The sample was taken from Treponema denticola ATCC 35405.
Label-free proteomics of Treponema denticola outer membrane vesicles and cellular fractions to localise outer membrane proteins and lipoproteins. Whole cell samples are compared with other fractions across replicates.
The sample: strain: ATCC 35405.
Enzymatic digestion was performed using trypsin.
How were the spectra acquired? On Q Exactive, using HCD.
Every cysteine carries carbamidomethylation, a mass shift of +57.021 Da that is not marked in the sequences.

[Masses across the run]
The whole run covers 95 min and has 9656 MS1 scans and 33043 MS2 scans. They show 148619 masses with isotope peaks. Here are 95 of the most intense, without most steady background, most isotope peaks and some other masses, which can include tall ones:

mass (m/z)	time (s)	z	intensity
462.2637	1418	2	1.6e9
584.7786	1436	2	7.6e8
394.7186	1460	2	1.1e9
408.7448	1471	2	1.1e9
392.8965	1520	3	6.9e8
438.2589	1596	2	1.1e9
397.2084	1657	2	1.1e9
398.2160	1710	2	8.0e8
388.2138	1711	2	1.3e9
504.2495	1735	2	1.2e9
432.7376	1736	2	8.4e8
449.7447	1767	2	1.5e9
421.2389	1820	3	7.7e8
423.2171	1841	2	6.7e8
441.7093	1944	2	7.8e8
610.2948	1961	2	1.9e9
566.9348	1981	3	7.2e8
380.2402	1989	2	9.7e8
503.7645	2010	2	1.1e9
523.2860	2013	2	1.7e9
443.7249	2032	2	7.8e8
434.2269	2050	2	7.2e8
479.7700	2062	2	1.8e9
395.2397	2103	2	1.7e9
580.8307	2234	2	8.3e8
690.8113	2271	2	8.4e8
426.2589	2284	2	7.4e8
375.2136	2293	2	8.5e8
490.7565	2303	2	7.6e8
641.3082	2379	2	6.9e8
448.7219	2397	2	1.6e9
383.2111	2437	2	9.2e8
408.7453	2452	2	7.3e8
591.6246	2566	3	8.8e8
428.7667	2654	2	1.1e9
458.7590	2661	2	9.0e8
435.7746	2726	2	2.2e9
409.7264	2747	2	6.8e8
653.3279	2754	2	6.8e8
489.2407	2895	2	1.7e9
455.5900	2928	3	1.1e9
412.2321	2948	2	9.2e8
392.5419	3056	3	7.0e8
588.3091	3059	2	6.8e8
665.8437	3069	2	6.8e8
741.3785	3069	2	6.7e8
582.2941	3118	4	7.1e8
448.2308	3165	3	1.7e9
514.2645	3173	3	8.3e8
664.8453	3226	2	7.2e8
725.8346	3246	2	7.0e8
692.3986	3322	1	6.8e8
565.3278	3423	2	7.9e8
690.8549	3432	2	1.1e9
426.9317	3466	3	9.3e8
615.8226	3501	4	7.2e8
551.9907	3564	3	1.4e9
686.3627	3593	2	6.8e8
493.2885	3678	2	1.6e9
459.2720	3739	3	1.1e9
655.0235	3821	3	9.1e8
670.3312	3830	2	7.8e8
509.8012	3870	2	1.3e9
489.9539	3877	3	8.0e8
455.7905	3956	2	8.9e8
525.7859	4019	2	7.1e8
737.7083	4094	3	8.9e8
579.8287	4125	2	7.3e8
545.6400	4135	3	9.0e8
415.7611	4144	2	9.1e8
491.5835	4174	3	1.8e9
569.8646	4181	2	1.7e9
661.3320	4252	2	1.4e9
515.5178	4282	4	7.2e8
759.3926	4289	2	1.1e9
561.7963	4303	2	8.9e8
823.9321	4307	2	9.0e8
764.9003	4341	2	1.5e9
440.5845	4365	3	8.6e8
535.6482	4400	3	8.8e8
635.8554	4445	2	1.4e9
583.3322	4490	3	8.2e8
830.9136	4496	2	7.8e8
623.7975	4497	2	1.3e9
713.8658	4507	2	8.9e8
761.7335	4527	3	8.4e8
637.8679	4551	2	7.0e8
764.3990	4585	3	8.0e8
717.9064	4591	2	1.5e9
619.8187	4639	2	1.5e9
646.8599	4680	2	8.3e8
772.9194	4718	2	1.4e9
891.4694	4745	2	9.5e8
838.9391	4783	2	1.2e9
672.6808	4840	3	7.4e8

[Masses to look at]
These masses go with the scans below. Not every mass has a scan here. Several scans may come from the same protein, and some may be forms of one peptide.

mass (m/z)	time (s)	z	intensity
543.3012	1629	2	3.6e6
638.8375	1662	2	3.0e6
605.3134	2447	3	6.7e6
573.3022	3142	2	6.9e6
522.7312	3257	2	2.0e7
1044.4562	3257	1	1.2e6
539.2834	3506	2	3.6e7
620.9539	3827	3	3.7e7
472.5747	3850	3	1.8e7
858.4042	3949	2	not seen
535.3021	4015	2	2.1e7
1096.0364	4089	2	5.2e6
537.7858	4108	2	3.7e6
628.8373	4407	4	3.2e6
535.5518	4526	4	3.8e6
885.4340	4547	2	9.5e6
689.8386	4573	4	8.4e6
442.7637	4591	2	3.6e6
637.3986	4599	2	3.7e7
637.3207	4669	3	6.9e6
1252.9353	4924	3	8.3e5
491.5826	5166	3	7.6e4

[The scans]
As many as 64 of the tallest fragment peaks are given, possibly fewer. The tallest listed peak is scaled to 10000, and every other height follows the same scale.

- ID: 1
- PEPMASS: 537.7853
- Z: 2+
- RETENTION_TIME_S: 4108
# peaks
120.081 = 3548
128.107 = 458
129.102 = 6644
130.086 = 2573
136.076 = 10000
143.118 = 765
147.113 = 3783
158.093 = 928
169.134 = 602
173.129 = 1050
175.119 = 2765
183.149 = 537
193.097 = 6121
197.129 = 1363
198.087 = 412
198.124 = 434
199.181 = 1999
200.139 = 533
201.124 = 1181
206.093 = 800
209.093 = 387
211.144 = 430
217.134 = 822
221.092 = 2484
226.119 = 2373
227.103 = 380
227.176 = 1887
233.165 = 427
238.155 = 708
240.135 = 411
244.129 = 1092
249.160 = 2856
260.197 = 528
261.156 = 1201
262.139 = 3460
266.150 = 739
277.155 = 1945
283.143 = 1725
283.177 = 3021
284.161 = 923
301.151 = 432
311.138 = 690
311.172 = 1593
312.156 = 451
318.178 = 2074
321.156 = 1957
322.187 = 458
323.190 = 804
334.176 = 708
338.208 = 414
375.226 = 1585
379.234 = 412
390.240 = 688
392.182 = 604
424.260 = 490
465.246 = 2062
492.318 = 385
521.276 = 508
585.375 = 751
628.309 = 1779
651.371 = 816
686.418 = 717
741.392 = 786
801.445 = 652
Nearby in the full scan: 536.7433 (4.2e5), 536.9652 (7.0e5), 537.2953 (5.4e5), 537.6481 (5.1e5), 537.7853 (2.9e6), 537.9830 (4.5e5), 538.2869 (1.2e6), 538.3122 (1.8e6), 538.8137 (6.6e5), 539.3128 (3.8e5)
First choice: GYLIYFGNK
Assignment confidence: 99%
Other possibilities: none close
From: Fibronectin type III domain protein (TDE_0446, Q73QJ7)
Matched peaks:
- 120.08: imm F
- 129.10: y1-H2O
- 130.09: y1-NH3
- 136.08: imm Y
- 147.11: y1
- 193.10: a2
- 199.18: internal-LI-CO
- 221.09: b2
- 227.18: internal-LI
- 244.13: y2-NH3
- 249.16: internal-YL-CO
- 261.16: y2
- 277.16: internal-YL
- 283.14: internal-YF-CO
- 301.15: y3-NH3
- 311.14: internal-YF
- 318.18: y3
- 334.18: b3
- 390.24: internal-YLI
- 465.25: y4
- 628.31: y5
- 741.39: y6

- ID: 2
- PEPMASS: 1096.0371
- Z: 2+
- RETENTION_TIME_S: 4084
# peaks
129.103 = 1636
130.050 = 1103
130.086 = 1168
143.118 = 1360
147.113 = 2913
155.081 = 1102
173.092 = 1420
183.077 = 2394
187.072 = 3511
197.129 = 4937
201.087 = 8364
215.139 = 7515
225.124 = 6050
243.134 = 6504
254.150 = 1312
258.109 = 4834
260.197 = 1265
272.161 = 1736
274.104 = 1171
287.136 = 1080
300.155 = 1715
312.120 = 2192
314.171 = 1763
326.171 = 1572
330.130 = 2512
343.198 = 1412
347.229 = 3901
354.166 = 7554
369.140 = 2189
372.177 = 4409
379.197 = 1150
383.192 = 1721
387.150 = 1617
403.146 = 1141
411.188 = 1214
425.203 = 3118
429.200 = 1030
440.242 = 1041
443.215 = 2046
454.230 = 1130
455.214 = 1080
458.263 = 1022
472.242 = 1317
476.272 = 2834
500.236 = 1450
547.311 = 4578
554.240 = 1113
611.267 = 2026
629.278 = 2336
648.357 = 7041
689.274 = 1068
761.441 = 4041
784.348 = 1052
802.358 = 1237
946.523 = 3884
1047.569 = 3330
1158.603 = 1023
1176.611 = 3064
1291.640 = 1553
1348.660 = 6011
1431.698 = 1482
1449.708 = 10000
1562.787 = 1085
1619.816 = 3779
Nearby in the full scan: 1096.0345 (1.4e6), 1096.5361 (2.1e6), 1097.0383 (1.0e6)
First choice: ELEAEGITGDETGQLTAESLK
Assignment confidence: 99%
Other possibilities: none close
From: phenylalanine--tRNA ligase (pheS, Q73RH9)
Matched peaks:
- 129.10: y1-H2O
- 130.09: y1-NH3
- 147.11: y1
- 155.08: internal-TA-H2O
- 173.09: internal-TA
- 183.08: internal-EA-H2O
- 187.07: internal-EG
- 201.09: internal-EA
- 215.14: a2
- 225.12: b2-H2O
- 243.13: b2
- 254.15: internal-GIT-H2O
- 258.11: internal-AEG
- 260.20: y2
- 272.16: internal-GIT
- 274.10: internal-TGD
- 287.14: internal-TGQ
- 300.16: internal-EGI
- 312.12: internal-EAE-H2O
- 314.17: internal-LEA
- 330.13: internal-EAE
- 343.20: internal-QLT
- 347.23: y3
- 354.17: b3-H2O
- 372.18: b3
- 387.15: internal-EAEG
- 403.15: internal-TGDE
- 425.20: b4-H2O
- 443.22: b4
- 458.26: y4-H2O
- 476.27: y4
- 547.31: y5
- 611.27: b6-H2O
- 629.28: b6
- 648.36: y6
- 761.44: y7
- 946.52: y9
- 1047.57: y10
- 1158.60: y11-H2O
- 1176.61: y11
- 1291.64: y12
- 1348.66: y13
- 1431.70: y14-H2O
- 1449.71: y14
- 1562.79: y15
- 1619.82: y16

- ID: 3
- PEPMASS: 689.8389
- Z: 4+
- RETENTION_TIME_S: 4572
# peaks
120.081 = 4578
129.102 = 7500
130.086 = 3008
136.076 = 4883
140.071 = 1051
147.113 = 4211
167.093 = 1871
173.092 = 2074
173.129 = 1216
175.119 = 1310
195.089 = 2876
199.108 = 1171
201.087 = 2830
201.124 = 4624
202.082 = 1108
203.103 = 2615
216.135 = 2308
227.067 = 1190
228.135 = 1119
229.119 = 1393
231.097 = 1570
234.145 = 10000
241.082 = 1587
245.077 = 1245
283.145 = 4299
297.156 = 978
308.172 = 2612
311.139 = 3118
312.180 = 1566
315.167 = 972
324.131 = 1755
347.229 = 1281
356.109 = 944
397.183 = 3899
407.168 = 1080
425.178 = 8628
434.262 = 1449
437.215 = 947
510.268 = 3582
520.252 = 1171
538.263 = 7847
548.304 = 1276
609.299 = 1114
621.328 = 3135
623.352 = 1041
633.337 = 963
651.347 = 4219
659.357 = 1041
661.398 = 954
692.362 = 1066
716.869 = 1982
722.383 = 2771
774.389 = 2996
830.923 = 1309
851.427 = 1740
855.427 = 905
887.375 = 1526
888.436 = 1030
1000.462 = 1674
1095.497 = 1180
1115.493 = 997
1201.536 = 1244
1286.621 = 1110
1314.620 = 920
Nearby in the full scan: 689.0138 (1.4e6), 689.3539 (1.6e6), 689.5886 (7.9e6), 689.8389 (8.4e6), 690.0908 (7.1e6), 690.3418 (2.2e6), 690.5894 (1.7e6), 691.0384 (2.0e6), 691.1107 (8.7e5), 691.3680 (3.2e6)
First choice: TEGHIIAEEDLDDEEREIINSISK via the M+1 peak
Assignment confidence: 99%
Other possibilities: none close
From: phenylalanine--tRNA ligase (pheS, Q73RH9)
Matched peaks:
- 129.10: y1-H2O
- 130.09: y1-NH3
- 147.11: y1
- 167.09: internal-GH-CO
- 173.09: internal-AE-CO
- 173.13: internal-SI-CO
- 195.09: internal-GH
- 201.09: internal-AE
- 201.12: internal-SI
- 202.08: internal-NS
- 203.10: a2
- 216.14: y2-H2O
- 227.07: internal-ED-H2O
- 228.14: internal-IN
- 229.12: internal-DL
- 231.10: b2
- 234.15: y2
- 245.08: internal-ED
- 297.16: internal-INS-H2O
- 308.17: internal-GHI
- 315.17: internal-INS
- 324.13: internal-EGH
- 347.23: y3
- 397.18: a4
- 407.17: b4-H2O
- 425.18: b4
- 434.26: y4
- 437.22: internal-EGHI
- 510.27: a5
- 520.25: b5-H2O
- 538.26: b5
- 548.30: y5
- 623.35: a6
- 633.34: b6-H2O
- 651.35: b6
- 659.36: y11(2+)
- 716.87: y12(2+)
- 722.38: b7
- 774.39: y13(2+)
- 830.92: y14(2+)
- 851.43: b8
- 888.44: y15(2+)
- 1095.50: b10

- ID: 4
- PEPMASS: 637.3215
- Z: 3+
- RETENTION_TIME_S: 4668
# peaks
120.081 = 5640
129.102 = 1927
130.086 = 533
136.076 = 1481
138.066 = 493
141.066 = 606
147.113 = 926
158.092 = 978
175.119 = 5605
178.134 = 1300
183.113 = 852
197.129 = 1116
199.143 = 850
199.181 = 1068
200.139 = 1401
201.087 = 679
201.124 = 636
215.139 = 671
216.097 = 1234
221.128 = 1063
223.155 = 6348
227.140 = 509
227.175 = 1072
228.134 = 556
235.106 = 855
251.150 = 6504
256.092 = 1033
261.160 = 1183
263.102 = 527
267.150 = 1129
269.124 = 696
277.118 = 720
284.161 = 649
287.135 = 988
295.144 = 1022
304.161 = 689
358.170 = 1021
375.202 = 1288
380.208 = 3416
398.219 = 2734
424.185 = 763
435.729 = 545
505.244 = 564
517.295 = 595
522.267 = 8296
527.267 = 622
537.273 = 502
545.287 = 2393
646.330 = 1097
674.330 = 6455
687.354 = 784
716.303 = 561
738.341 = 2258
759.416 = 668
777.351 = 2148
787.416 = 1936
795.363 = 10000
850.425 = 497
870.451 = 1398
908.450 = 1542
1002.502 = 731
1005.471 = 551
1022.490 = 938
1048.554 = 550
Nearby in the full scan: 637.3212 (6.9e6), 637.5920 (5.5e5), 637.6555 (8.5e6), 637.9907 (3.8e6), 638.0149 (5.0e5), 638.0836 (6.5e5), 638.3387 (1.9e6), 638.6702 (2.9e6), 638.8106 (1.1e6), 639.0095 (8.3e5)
First choice: HIFFELTNIGTDFAER
Assignment confidence: 99%
Other possibilities: none close
From: phenylalanine--tRNA ligase (pheS, Q73RH9)
Matched peaks:
- 120.08: imm F
- 158.09: y1-NH3
- 175.12: y1
- 197.13: internal-LT-H2O
- 200.14: internal-NI-CO
- 201.09: internal-AE
- 215.14: internal-LT
- 216.10: internal-TN
- 223.16: a2
- 228.13: internal-NI
- 235.11: internal-DF-CO
- 251.15: b2
- 261.16: internal-IF
- 263.10: internal-DF
- 267.15: internal-FF-CO
- 277.12: internal-FE
- 287.14: y2-NH3
- 295.14: internal-FF
- 304.16: y2
- 358.17: y3-NH3
- 375.20: y3
- 380.21: b3-H2O
- 398.22: b3
- 424.19: internal-FFE
- 435.73: b7-H2O(2+)
- 505.24: y4-NH3
- 517.30: a4
- 522.27: y4
- 537.27: internal-IFFE
- 545.29: b4
- 646.33: a5
- 674.33: b5
- 738.34: y6
- 759.42: a6
- 777.35: y7-H2O
- 787.42: b6
- 795.36: y7
- 870.45: b7-H2O
- 908.45: y8
- 1002.50: b8
- 1005.47: y9-NH3
- 1022.49: y9

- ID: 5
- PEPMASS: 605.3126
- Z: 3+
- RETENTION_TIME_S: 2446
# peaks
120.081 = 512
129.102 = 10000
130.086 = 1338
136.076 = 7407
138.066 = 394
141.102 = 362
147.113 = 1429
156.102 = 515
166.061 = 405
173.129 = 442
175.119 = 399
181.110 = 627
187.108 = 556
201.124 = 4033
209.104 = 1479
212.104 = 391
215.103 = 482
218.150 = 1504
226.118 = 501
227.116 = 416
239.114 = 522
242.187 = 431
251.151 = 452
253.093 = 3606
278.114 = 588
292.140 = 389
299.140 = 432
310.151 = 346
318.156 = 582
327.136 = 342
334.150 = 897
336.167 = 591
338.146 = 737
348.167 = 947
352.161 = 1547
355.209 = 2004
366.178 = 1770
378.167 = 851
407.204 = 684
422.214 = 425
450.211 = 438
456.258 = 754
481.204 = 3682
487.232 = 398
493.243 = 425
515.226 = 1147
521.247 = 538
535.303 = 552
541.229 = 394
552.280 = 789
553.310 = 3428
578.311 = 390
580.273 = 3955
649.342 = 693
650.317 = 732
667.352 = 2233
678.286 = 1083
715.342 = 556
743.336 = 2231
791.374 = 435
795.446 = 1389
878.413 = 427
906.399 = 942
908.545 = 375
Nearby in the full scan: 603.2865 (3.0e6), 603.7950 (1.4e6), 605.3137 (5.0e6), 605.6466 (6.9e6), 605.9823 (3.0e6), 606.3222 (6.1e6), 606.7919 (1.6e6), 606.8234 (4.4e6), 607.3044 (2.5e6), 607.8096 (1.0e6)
First choice: DIHDVYYIKNPTHAK
Assignment confidence: 99%
Other possibilities: none close
From: phenylalanine--tRNA ligase (pheS, Q73RH9)
Matched peaks:
- 129.10: y1-H2O
- 130.09: y1-NH3
- 136.08: imm Y
- 147.11: y1
- 181.11: internal-HA-CO
- 187.11: internal-DV-CO
- 201.12: a2
- 209.10: internal-HA
- 212.10: internal-NP
- 215.10: internal-DV
- 218.15: y2
- 239.11: internal-TH
- 242.19: internal-IK
- 251.15: internal-IH
- 253.09: internal-HD
- 292.14: internal-THA-H2O
- 299.14: internal-YY-CO
- 310.15: internal-THA
- 318.16: internal-PTH-H2O
- 327.14: internal-YY
- 336.17: internal-PTH
- 348.17: b3-H2O
- 352.16: internal-HDV
- 355.21: y3
- 366.18: b3
- 378.17: internal-DVY
- 407.20: internal-PTHA
- 450.21: internal-NPTH
- 456.26: y4
- 481.20: b4
- 515.23: internal-HDVY
- 535.30: y5-H2O
- 541.23: internal-DVYY
- 552.28: a5
- 553.31: y5
- 580.27: b5
- 649.34: y6-H2O
- 667.35: y6
- 715.34: a6
- 743.34: b6
- 795.45: y7
- 906.40: b7

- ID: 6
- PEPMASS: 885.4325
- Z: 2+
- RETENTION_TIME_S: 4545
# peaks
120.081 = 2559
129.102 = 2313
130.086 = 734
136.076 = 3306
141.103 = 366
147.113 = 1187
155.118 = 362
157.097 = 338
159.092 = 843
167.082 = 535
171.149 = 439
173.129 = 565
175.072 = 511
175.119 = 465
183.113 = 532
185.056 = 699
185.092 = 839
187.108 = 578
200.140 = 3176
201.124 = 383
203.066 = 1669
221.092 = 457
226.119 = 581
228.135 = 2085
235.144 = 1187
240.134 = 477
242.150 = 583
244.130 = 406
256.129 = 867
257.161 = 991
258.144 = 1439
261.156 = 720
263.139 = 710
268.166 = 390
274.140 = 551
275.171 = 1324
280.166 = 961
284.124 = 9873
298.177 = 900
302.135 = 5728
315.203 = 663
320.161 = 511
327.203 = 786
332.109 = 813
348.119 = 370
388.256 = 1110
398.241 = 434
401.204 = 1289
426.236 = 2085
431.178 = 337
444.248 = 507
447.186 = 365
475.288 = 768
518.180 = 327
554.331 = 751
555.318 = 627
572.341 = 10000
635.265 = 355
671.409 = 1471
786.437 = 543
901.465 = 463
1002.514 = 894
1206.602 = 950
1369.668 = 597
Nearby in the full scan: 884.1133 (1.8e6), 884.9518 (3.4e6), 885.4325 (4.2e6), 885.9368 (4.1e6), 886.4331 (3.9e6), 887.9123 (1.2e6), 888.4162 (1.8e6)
First choice: DSVVYGFTDDVPSLQK
Assignment confidence: 99%
Other possibilities: none close
From: phenylalanine--tRNA ligase (pheS, Q73RH9)
Matched peaks:
- 120.08: imm F
- 129.10: y1-H2O
- 130.09: y1-NH3
- 136.08: imm Y
- 147.11: y1
- 157.10: internal-PS-CO
- 167.08: internal-PS-H2O
- 173.13: internal-SL-CO
- 175.07: a2
- 183.11: internal-SL-H2O
- 185.06: b2-H2O
- 185.09: internal-PS
- 187.11: internal-SV
- 201.12: internal-SL
- 203.07: b2
- 221.09: internal-YG
- 235.14: internal-VY-CO
- 242.15: internal-LQ
- 257.16: y2-H2O
- 258.14: y2-NH3
- 263.14: internal-VY
- 274.14: a3
- 275.17: y2
- 280.17: internal-PSL-H2O
- 284.12: b3-H2O
- 298.18: internal-PSL
- 302.14: b3
- 320.16: internal-VYG
- 332.11: internal-TDD
- 388.26: y3
- 401.20: b4
- 426.24: internal-PSLQ
- 431.18: internal-TDDV
- 475.29: y4
- 554.33: y5-H2O
- 555.32: y5-NH3
- 572.34: y5
- 671.41: y6
- 786.44: y7
- 901.47: y8
- 1002.51: y9
- 1206.60: y11
- 1369.67: y12

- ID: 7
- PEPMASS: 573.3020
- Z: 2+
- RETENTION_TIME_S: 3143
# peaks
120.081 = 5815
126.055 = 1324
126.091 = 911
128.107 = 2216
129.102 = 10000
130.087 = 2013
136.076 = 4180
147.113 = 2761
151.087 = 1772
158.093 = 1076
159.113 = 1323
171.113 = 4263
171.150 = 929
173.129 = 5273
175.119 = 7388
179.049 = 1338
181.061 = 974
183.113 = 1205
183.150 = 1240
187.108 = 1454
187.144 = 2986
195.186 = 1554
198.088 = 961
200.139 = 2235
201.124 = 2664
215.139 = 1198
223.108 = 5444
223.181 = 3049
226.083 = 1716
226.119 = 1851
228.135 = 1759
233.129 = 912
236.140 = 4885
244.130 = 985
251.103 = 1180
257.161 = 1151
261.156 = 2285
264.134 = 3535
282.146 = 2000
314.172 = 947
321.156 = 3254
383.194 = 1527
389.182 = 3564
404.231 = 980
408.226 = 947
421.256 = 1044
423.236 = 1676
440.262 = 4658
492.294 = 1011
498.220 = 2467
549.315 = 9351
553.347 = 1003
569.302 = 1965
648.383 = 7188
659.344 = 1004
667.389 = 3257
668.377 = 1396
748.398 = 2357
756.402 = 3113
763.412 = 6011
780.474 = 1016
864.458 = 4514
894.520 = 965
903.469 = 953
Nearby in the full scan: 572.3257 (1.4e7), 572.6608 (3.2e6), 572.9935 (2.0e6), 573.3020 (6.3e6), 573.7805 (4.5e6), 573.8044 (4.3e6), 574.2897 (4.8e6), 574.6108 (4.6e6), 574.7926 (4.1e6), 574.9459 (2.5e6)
First choice: SYN[Deamidated]INLPPAR
Assignment confidence: 80%
Other possibilities: none close
From: phenylalanine--tRNA ligase (pheS, Q73RH9), if the peptide is right
Matched peaks:
- 136.08: imm Y
- 158.09: y1-NH3
- 175.12: y1
- 223.11: a2
- 251.10: b2
- 423.24: y4-NH3
- 440.26: y4
- 553.35: y5
- 667.39: y6
- 780.47: y7

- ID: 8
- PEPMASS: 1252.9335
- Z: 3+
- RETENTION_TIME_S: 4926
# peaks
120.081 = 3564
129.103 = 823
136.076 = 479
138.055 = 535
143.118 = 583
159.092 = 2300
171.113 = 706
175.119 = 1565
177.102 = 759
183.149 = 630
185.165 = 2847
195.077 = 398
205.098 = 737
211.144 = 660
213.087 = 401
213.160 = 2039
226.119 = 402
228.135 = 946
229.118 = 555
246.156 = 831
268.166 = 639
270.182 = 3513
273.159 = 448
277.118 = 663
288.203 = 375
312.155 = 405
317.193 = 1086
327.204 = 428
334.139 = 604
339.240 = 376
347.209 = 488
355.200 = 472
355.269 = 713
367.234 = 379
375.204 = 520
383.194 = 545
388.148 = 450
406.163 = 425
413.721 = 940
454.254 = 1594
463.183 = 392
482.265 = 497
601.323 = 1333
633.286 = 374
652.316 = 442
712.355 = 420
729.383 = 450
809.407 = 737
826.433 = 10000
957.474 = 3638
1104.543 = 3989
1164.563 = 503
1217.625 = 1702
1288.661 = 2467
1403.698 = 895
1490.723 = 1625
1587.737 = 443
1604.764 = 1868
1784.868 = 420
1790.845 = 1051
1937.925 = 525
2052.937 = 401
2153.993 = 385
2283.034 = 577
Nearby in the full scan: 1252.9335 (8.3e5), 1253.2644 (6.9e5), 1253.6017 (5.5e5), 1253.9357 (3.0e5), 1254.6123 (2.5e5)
First choice: LVGLGFEEFDGPLVETDFWNSDALFMPQFHAAR via the M+1 peak
Assignment confidence: 99%
Other possibilities: none close
From: phenylalanine--tRNA ligase (pheS, Q73RH9)
Matched peaks:
- 120.08: imm F
- 143.12: internal-GL-CO
- 159.09: imm W
- 171.11: internal-GL
- 175.12: y1
- 177.10: internal-GF-CO
- 183.15: internal-PL-CO
- 185.17: a2
- 205.10: internal-GF
- 211.14: internal-PL
- 213.16: b2
- 226.12: internal-PQ
- 228.14: internal-GLG
- 229.12: internal-VE
- 246.16: y2
- 268.17: internal-GPL
- 270.18: b3
- 277.12: internal-FE
- 317.19: y3
- 327.20: internal-VGLG
- 334.14: internal-GFE
- 367.23: internal-GPLV
- 375.20: internal-GLGF
- 383.19: internal-DGPL
- 388.15: internal-NSDA
- 406.16: internal-FEE
- 413.72: y7(2+)
- 454.25: y4
- 463.18: internal-GFEE
- 601.32: y5
- 712.36: y6-NH3
- 729.38: y6
- 809.41: y7-NH3
- 826.43: y7
- 957.47: y8
- 1104.54: y9
- 1164.56: b11
- 1217.63: y10
- 1288.66: y11
- 1403.70: y12
- 1490.72: y13
- 1587.74: y14-NH3
- 1604.76: y14
- 1790.85: y15
- 1937.93: y16
- 2052.94: y17
- 2153.99: y18
- 2283.03: y19

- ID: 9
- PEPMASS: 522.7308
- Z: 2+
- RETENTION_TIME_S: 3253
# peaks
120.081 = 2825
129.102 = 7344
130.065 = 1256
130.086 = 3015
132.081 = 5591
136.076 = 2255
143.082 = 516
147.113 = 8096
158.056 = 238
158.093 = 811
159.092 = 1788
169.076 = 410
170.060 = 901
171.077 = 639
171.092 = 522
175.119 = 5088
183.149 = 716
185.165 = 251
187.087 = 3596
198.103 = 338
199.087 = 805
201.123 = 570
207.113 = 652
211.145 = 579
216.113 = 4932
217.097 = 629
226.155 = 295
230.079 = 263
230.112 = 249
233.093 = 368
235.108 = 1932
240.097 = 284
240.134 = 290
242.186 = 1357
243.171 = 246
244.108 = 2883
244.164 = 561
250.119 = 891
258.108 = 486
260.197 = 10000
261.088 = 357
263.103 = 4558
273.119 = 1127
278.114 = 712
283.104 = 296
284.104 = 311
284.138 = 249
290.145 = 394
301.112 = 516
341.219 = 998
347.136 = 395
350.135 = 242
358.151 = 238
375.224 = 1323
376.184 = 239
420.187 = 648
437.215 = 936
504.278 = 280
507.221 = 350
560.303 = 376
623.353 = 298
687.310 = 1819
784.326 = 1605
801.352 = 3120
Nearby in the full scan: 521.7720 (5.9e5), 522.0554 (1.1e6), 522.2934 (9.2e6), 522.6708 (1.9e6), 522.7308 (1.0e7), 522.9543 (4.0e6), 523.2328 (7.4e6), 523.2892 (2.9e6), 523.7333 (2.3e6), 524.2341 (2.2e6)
First choice: GWNYSFDR
Assignment confidence: 98%
Other possibilities: none close
From: phenylalanine--tRNA ligase (pheS, Q73RH9)
Matched peaks:
- 120.08: imm F
- 136.08: imm Y
- 158.09: y1-NH3
- 159.09: imm W
- 175.12: y1
- 216.11: a2
- 244.11: b2
- 273.12: y2-NH3
- 290.15: y2
- 350.14: internal-SFD
- 358.15: b3
- 420.19: y3-NH3
- 437.22: y3
- 507.22: y4-NH3
- 687.31: y5
- 784.33: y6-NH3
- 801.35: y6

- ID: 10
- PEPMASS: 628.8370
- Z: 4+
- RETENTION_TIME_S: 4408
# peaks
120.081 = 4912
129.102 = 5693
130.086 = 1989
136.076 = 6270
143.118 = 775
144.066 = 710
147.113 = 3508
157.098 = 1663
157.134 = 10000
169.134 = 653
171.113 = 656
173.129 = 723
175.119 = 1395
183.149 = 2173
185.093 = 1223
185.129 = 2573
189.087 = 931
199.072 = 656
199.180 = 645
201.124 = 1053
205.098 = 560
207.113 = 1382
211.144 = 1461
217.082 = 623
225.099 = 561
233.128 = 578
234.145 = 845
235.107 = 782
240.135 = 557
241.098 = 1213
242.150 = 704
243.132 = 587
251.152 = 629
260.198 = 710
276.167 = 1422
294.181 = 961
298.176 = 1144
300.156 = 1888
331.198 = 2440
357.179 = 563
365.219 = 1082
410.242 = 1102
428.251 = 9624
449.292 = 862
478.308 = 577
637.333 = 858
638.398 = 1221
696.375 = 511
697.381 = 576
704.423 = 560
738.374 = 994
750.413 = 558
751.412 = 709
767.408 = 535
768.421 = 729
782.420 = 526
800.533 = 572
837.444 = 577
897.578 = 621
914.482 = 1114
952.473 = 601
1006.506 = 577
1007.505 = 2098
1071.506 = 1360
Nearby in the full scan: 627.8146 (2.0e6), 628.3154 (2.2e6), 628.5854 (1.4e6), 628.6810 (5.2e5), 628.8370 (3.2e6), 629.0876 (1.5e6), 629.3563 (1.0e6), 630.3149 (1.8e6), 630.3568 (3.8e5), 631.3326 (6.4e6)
First choice: SPLIHSFSLEYEKDNLPLPPSK via the M+1 peak
Assignment confidence: 90%
Other possibilities: none close
From: Fibronectin type III domain protein (TDE_0446, Q73QJ7)
Matched peaks:
- 120.08: imm F
- 129.10: y1-H2O
- 130.09: y1-NH3
- 136.08: imm Y
- 147.11: y1
- 157.10: a2
- 185.09: b2
- 234.15: y2
- 298.18: b3
- 331.20: y3
- 410.24: y4-H2O
- 428.25: y4
- 782.42: b7

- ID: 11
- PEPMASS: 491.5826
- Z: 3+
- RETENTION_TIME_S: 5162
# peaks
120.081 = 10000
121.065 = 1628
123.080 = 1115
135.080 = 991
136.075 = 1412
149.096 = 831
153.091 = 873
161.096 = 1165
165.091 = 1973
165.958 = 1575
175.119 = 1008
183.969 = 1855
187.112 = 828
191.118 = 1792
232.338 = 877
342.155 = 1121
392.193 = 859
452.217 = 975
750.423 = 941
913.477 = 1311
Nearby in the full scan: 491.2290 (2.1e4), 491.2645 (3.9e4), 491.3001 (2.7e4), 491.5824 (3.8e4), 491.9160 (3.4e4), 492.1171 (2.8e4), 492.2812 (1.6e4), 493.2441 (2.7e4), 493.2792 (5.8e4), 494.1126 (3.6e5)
First choice: unknown

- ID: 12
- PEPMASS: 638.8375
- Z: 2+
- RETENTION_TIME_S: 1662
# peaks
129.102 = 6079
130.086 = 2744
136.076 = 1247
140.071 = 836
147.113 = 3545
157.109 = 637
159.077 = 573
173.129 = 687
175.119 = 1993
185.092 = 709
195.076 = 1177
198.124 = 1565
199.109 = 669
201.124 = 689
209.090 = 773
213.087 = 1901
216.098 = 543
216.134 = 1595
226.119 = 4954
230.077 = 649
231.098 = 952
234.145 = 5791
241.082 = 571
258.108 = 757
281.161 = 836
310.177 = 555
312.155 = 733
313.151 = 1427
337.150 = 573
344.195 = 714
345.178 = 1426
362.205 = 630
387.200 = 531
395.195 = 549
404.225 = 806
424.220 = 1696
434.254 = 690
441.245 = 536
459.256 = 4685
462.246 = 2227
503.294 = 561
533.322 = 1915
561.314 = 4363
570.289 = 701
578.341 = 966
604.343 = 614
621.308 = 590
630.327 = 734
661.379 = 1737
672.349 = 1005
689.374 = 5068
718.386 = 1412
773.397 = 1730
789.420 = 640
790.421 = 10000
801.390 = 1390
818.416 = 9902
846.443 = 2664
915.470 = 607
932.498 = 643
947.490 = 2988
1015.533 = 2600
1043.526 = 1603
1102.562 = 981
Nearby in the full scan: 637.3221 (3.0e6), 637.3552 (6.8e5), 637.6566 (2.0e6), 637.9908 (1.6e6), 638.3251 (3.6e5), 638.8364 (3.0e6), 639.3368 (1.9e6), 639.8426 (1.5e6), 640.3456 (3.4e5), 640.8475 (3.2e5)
First choice: RASFVQEPQSK
Assignment confidence: 99%
Other possibilities: none close
From: phenylalanine--tRNA ligase (pheS, Q73RH9)
Matched peaks:
- 129.10: y1-H2O
- 130.09: y1-NH3
- 147.11: y1
- 159.08: internal-AS
- 198.12: internal-PQ-CO
- 216.10: internal-QS
- 216.13: y2-H2O
- 226.12: internal-PQ
- 234.15: y2
- 258.11: internal-QE
- 281.16: b5(2+)
- 313.15: internal-PQS
- 344.20: y3-H2O
- 345.18: y3-NH3
- 362.21: y3
- 434.25: a4
- 441.25: y4-H2O
- 459.26: y4
- 462.25: b4
- 533.32: a5
- 561.31: b5
- 570.29: y5-H2O
- 630.33: prec-NH3(2+)
- 661.38: a6
- 672.35: b6-NH3
- 689.37: b6
- 790.42: a7
- 801.39: b7-NH3
- 818.42: b7
- 915.47: b8
- 1015.53: a9
- 1043.53: b9
- 1102.56: y10-H2O

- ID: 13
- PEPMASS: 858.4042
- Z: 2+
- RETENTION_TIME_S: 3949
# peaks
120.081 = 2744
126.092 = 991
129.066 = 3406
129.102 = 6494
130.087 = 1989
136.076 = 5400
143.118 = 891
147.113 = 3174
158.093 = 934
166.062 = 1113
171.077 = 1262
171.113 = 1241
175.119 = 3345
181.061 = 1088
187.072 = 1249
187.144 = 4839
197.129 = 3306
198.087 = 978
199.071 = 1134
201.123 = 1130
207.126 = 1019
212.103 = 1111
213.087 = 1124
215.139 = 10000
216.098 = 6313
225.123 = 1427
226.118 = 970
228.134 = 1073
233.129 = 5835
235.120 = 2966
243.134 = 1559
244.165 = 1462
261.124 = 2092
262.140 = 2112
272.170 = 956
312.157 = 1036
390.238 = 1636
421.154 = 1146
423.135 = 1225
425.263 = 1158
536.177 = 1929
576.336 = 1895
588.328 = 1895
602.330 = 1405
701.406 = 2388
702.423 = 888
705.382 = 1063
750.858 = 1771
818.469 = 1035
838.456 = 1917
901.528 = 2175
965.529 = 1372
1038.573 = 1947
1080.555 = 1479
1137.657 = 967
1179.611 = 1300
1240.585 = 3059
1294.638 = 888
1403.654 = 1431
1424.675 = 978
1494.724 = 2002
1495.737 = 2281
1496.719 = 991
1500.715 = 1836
First choice: TNPYCDFLESVKDK
Assignment confidence: 99%
Other possibilities: none close
From: phenylalanine--tRNA ligase (pheS, Q73RH9)
Matched peaks:
- 120.08: imm F
- 129.10: y1-H2O
- 130.09: y1-NH3
- 136.08: imm Y
- 147.11: y1
- 198.09: b2-H2O
- 199.07: b2-NH3
- 216.10: b2
- 262.14: y2
- 390.24: y3
- 421.15: internal-PYC
- 423.14: internal-CDF
- 576.34: y5
- 705.38: y6
- 750.86: y12(2+)
- 818.47: y7
- 965.53: y8
- 1080.56: y9
- 1240.59: y10
- 1403.65: y11
- 1500.72: y12

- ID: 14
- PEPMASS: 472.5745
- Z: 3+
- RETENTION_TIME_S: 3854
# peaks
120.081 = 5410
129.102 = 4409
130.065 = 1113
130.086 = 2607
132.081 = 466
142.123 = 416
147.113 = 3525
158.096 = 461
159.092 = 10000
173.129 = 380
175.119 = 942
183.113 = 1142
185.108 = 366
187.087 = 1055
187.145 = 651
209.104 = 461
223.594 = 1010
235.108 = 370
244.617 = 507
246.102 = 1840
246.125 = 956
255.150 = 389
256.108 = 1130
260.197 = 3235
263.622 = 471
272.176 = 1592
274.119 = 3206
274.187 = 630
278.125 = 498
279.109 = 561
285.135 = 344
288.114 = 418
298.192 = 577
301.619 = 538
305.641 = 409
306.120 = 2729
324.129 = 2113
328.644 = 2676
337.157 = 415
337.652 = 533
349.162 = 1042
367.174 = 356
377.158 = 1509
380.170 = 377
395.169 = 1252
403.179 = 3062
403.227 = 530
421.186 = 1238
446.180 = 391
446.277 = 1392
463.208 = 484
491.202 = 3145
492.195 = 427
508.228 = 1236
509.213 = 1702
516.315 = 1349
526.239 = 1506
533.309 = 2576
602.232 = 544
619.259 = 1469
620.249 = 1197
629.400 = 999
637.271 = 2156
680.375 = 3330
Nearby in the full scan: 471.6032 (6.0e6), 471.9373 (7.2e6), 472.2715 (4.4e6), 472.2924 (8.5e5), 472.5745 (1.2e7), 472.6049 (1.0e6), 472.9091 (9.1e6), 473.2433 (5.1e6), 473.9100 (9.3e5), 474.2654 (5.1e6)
First choice: EGHANQVFSWLK
Assignment confidence: 99%
Other possibilities: none close
From: phenylalanine--tRNA ligase (pheS, Q73RH9)
Matched peaks:
- 120.08: imm F
- 129.10: y1-H2O
- 130.09: y1-NH3
- 147.11: y1
- 159.09: imm W
- 209.10: internal-HA
- 235.11: internal-FS
- 246.10: b5-H2O(2+)
- 246.13: internal-SW-CO
- 256.11: internal-SW-H2O
- 260.20: y2
- 274.12: internal-SW
- 306.12: b3-H2O
- 324.13: b3
- 367.17: a4
- 377.16: b4-H2O
- 380.17: internal-GHAN
- 395.17: b4
- 403.18: internal-FSW-H2O
- 421.19: internal-FSW
- 446.28: y3
- 491.20: b5-H2O
- 509.21: b5
- 533.31: y4
- 619.26: b6-H2O
- 620.25: b6-NH3
- 637.27: b6
- 680.38: y5

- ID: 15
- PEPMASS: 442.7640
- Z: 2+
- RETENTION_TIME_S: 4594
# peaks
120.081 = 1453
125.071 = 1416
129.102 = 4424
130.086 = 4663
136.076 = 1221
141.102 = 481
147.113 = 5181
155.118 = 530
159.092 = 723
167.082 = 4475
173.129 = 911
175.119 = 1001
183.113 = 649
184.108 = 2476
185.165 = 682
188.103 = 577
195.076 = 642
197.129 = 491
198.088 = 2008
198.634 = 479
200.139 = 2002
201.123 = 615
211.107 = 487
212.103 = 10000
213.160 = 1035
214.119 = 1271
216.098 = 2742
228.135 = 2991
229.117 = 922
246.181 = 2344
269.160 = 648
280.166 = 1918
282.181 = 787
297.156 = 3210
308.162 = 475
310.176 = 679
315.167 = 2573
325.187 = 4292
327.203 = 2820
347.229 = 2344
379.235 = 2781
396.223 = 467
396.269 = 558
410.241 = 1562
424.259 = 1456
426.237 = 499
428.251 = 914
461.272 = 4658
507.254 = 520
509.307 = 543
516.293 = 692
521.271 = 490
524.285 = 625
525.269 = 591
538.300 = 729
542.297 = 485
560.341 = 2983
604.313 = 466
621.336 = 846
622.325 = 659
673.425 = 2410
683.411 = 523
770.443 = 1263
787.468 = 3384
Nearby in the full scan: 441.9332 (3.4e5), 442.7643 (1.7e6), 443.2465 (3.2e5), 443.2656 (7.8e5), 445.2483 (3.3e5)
First choice: no reliable match

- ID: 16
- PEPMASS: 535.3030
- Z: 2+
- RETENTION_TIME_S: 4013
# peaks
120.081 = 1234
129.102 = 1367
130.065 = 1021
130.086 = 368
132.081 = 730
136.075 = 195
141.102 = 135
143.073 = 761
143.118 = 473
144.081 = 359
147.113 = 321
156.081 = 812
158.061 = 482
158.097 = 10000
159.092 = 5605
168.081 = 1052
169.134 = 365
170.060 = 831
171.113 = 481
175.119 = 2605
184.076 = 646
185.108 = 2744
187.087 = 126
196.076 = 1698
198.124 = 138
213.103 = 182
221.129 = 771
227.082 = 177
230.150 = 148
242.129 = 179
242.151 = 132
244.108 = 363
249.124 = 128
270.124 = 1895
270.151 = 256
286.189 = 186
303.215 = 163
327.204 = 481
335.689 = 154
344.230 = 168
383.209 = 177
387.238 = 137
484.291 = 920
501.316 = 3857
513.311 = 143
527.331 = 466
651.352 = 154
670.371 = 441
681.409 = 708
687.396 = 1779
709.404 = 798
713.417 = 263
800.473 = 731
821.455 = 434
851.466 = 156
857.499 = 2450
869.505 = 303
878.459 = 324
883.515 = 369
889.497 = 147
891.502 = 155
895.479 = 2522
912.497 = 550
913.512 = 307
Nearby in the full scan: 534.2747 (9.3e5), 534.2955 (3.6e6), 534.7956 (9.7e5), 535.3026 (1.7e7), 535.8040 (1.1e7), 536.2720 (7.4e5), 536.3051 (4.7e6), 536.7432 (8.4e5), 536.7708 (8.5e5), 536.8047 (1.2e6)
First choice: unidentified

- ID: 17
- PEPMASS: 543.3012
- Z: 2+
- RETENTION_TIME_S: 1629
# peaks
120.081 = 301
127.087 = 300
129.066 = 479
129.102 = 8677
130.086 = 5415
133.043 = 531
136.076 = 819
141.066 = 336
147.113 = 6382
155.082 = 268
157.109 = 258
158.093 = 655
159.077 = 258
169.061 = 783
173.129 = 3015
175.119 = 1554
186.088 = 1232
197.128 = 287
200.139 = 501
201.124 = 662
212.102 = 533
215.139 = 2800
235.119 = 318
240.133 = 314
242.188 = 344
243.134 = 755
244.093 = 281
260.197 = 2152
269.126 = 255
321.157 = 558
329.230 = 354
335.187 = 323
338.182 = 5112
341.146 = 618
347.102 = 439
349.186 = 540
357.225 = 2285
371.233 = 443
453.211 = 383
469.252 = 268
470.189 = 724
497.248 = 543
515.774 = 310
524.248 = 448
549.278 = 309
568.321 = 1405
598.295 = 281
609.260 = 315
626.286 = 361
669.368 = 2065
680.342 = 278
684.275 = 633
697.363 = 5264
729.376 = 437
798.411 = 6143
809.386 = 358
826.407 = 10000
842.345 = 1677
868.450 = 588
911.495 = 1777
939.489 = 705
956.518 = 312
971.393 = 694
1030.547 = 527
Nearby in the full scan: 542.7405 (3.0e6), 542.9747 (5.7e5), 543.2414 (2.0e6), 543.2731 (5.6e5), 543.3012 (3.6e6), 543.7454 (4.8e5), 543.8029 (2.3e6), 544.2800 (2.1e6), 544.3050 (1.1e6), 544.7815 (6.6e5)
First choice: SIRPNEEIK
Assignment confidence: 99%
Other possibilities: none close
From: Fibronectin type III domain protein (TDE_0446, Q73QJ7)
Matched peaks:
- 129.10: y1-H2O
- 130.09: y1-NH3
- 147.11: y1
- 173.13: a2
- 201.12: b2
- 212.10: internal-PN
- 242.19: y2-H2O
- 244.09: internal-NE
- 260.20: y2
- 329.23: a3
- 341.15: internal-PNE
- 349.19: b6(2+)
- 357.23: b3
- 371.23: y3-H2O
- 470.19: internal-PNEE
- 497.25: internal-RPNE
- 568.32: b5
- 669.37: a6
- 680.34: b6-NH3
- 697.36: b6
- 729.38: y6
- 798.41: a7
- 809.39: b7-NH3
- 826.41: b7
- 868.45: y7-NH3
- 911.50: a8
- 939.49: b8
Probably mixed in: IEGTCADYR, 2+, precursor 542.74. Ions: y1 175.12, b2 243.13, y2 338.18, y3 453.21, y4 524.25, y5 684.28, y7 842.35, y8 971.39

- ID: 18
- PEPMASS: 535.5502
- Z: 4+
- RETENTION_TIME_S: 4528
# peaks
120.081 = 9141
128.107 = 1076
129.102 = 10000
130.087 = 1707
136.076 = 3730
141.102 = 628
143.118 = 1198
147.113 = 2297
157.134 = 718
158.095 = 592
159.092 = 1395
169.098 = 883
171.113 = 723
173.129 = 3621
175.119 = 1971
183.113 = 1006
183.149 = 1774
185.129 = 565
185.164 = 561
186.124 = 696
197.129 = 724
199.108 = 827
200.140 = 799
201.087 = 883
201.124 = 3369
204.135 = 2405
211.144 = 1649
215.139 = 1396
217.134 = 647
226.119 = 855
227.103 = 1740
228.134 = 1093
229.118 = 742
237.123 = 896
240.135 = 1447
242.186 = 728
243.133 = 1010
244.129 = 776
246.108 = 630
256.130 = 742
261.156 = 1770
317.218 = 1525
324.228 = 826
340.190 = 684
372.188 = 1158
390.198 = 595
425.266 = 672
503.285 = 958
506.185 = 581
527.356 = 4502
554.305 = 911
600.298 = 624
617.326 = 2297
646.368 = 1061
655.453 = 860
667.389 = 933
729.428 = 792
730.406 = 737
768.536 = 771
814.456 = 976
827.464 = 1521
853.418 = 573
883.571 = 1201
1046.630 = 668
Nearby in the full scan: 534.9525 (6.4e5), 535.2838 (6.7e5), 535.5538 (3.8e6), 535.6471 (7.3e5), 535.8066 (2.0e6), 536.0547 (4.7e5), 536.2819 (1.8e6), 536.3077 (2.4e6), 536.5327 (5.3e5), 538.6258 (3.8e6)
First choice: EKGELKLPEIAEALNLENK via the M+1 peak
Assignment confidence: 90%
Other possibilities: none close
From: phenylalanine--tRNA ligase (pheS, Q73RH9)
Matched peaks:
- 129.10: y1-H2O
- 130.09: y1-NH3
- 147.11: y1
- 240.14: b2-H2O
- 244.13: y2-NH3
- 261.16: y2
- 372.19: y3-H2O
- 390.20: y3
- 503.29: y4
- 600.30: y5-NH3
- 617.33: y5
- 730.41: y6

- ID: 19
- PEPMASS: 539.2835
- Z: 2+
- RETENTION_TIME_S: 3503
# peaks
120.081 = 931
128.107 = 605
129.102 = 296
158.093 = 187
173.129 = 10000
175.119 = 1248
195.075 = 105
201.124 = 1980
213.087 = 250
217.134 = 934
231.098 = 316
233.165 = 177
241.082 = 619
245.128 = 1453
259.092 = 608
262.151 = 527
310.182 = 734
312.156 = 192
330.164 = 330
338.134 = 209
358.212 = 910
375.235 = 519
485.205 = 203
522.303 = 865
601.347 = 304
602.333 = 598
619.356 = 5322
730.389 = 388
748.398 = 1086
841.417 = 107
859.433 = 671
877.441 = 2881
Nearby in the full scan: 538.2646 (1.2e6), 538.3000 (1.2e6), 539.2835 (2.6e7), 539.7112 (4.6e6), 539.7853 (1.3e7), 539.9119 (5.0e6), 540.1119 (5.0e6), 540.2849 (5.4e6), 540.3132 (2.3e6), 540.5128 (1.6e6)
First choice: SIEEPFLSR
Assignment confidence: 99%
Other possibilities: none close
From: phenylalanine--tRNA ligase (pheS, Q73RH9)
Matched peaks:
- 120.08: imm F
- 158.09: y1-NH3
- 173.13: a2
- 175.12: y1
- 201.12: b2
- 231.10: internal-EE-CO
- 241.08: internal-EE-H2O
- 245.13: y2-NH3
- 259.09: internal-EE
- 262.15: y2
- 310.18: y5(2+)
- 312.16: b3-H2O
- 330.16: b3
- 358.21: y3-NH3
- 375.24: y3
- 522.30: y4
- 601.35: y5-H2O
- 602.33: y5-NH3
- 619.36: y5
- 730.39: y6-H2O
- 748.40: y6
- 859.43: y7-H2O
- 877.44: y7

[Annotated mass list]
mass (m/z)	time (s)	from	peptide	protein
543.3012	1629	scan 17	SIRPNEEIK	Fibronectin type III domain protein (Q73QJ7)
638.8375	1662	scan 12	RASFVQEPQSK	pheS
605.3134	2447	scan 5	DIHDVYYIKNPTHAK	pheS
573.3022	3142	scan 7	SYN[Deamidated]INLPPAR (uncertain)	pheS, if the peptide is right
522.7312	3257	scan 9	GWNYSFDR	pheS
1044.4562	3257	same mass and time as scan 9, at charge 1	GWNYSFDR	pheS
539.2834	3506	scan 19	SIEEPFLSR	pheS
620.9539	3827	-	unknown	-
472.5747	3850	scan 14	EGHANQVFSWLK	pheS
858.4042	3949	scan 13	TNPYCDFLESVKDK	pheS
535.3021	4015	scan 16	unknown	-
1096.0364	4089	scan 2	ELEAEGITGDETGQLTAESLK	pheS
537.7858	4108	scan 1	GYLIYFGNK	Fibronectin type III domain protein (Q73QJ7)
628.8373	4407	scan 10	SPLIHSFSLEYEKDNLPLPPSK via the M+1 peak	Fibronectin type III domain protein (Q73QJ7)
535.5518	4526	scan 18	EKGELKLPEIAEALNLENK via the M+1 peak	pheS
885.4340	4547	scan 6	DSVVYGFTDDVPSLQK	pheS
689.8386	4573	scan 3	TEGHIIAEEDLDDEEREIINSISK via the M+1 peak	pheS
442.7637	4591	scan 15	unknown	-
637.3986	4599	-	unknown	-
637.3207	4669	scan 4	HIFFELTNIGTDFAER	pheS
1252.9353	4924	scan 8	LVGLGFEEFDGPLVETDFWNSDALFMPQFHAAR via the M+1 peak	pheS
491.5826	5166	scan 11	unknown	-

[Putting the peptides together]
- Scans 1, 10 and 17: 3 peptides of Fibronectin type III domain protein (TDE_0446, Q73QJ7). These scans cover residues 349-357, 379-400 and 424-432 of its 499 residues.
- Scans 2, 3, 4, 5, 6, 8, 9, 12, 13, 14, 18 and 19: 12 peptides of phenylalanine--tRNA ligase (pheS, Q73RH9). These scans cover residues 40-51, 64-79, 92-110, 132-142, 157-180, 195-231, 257-327 and 342-349 of its 515 residues. Scan 7 may belong here too.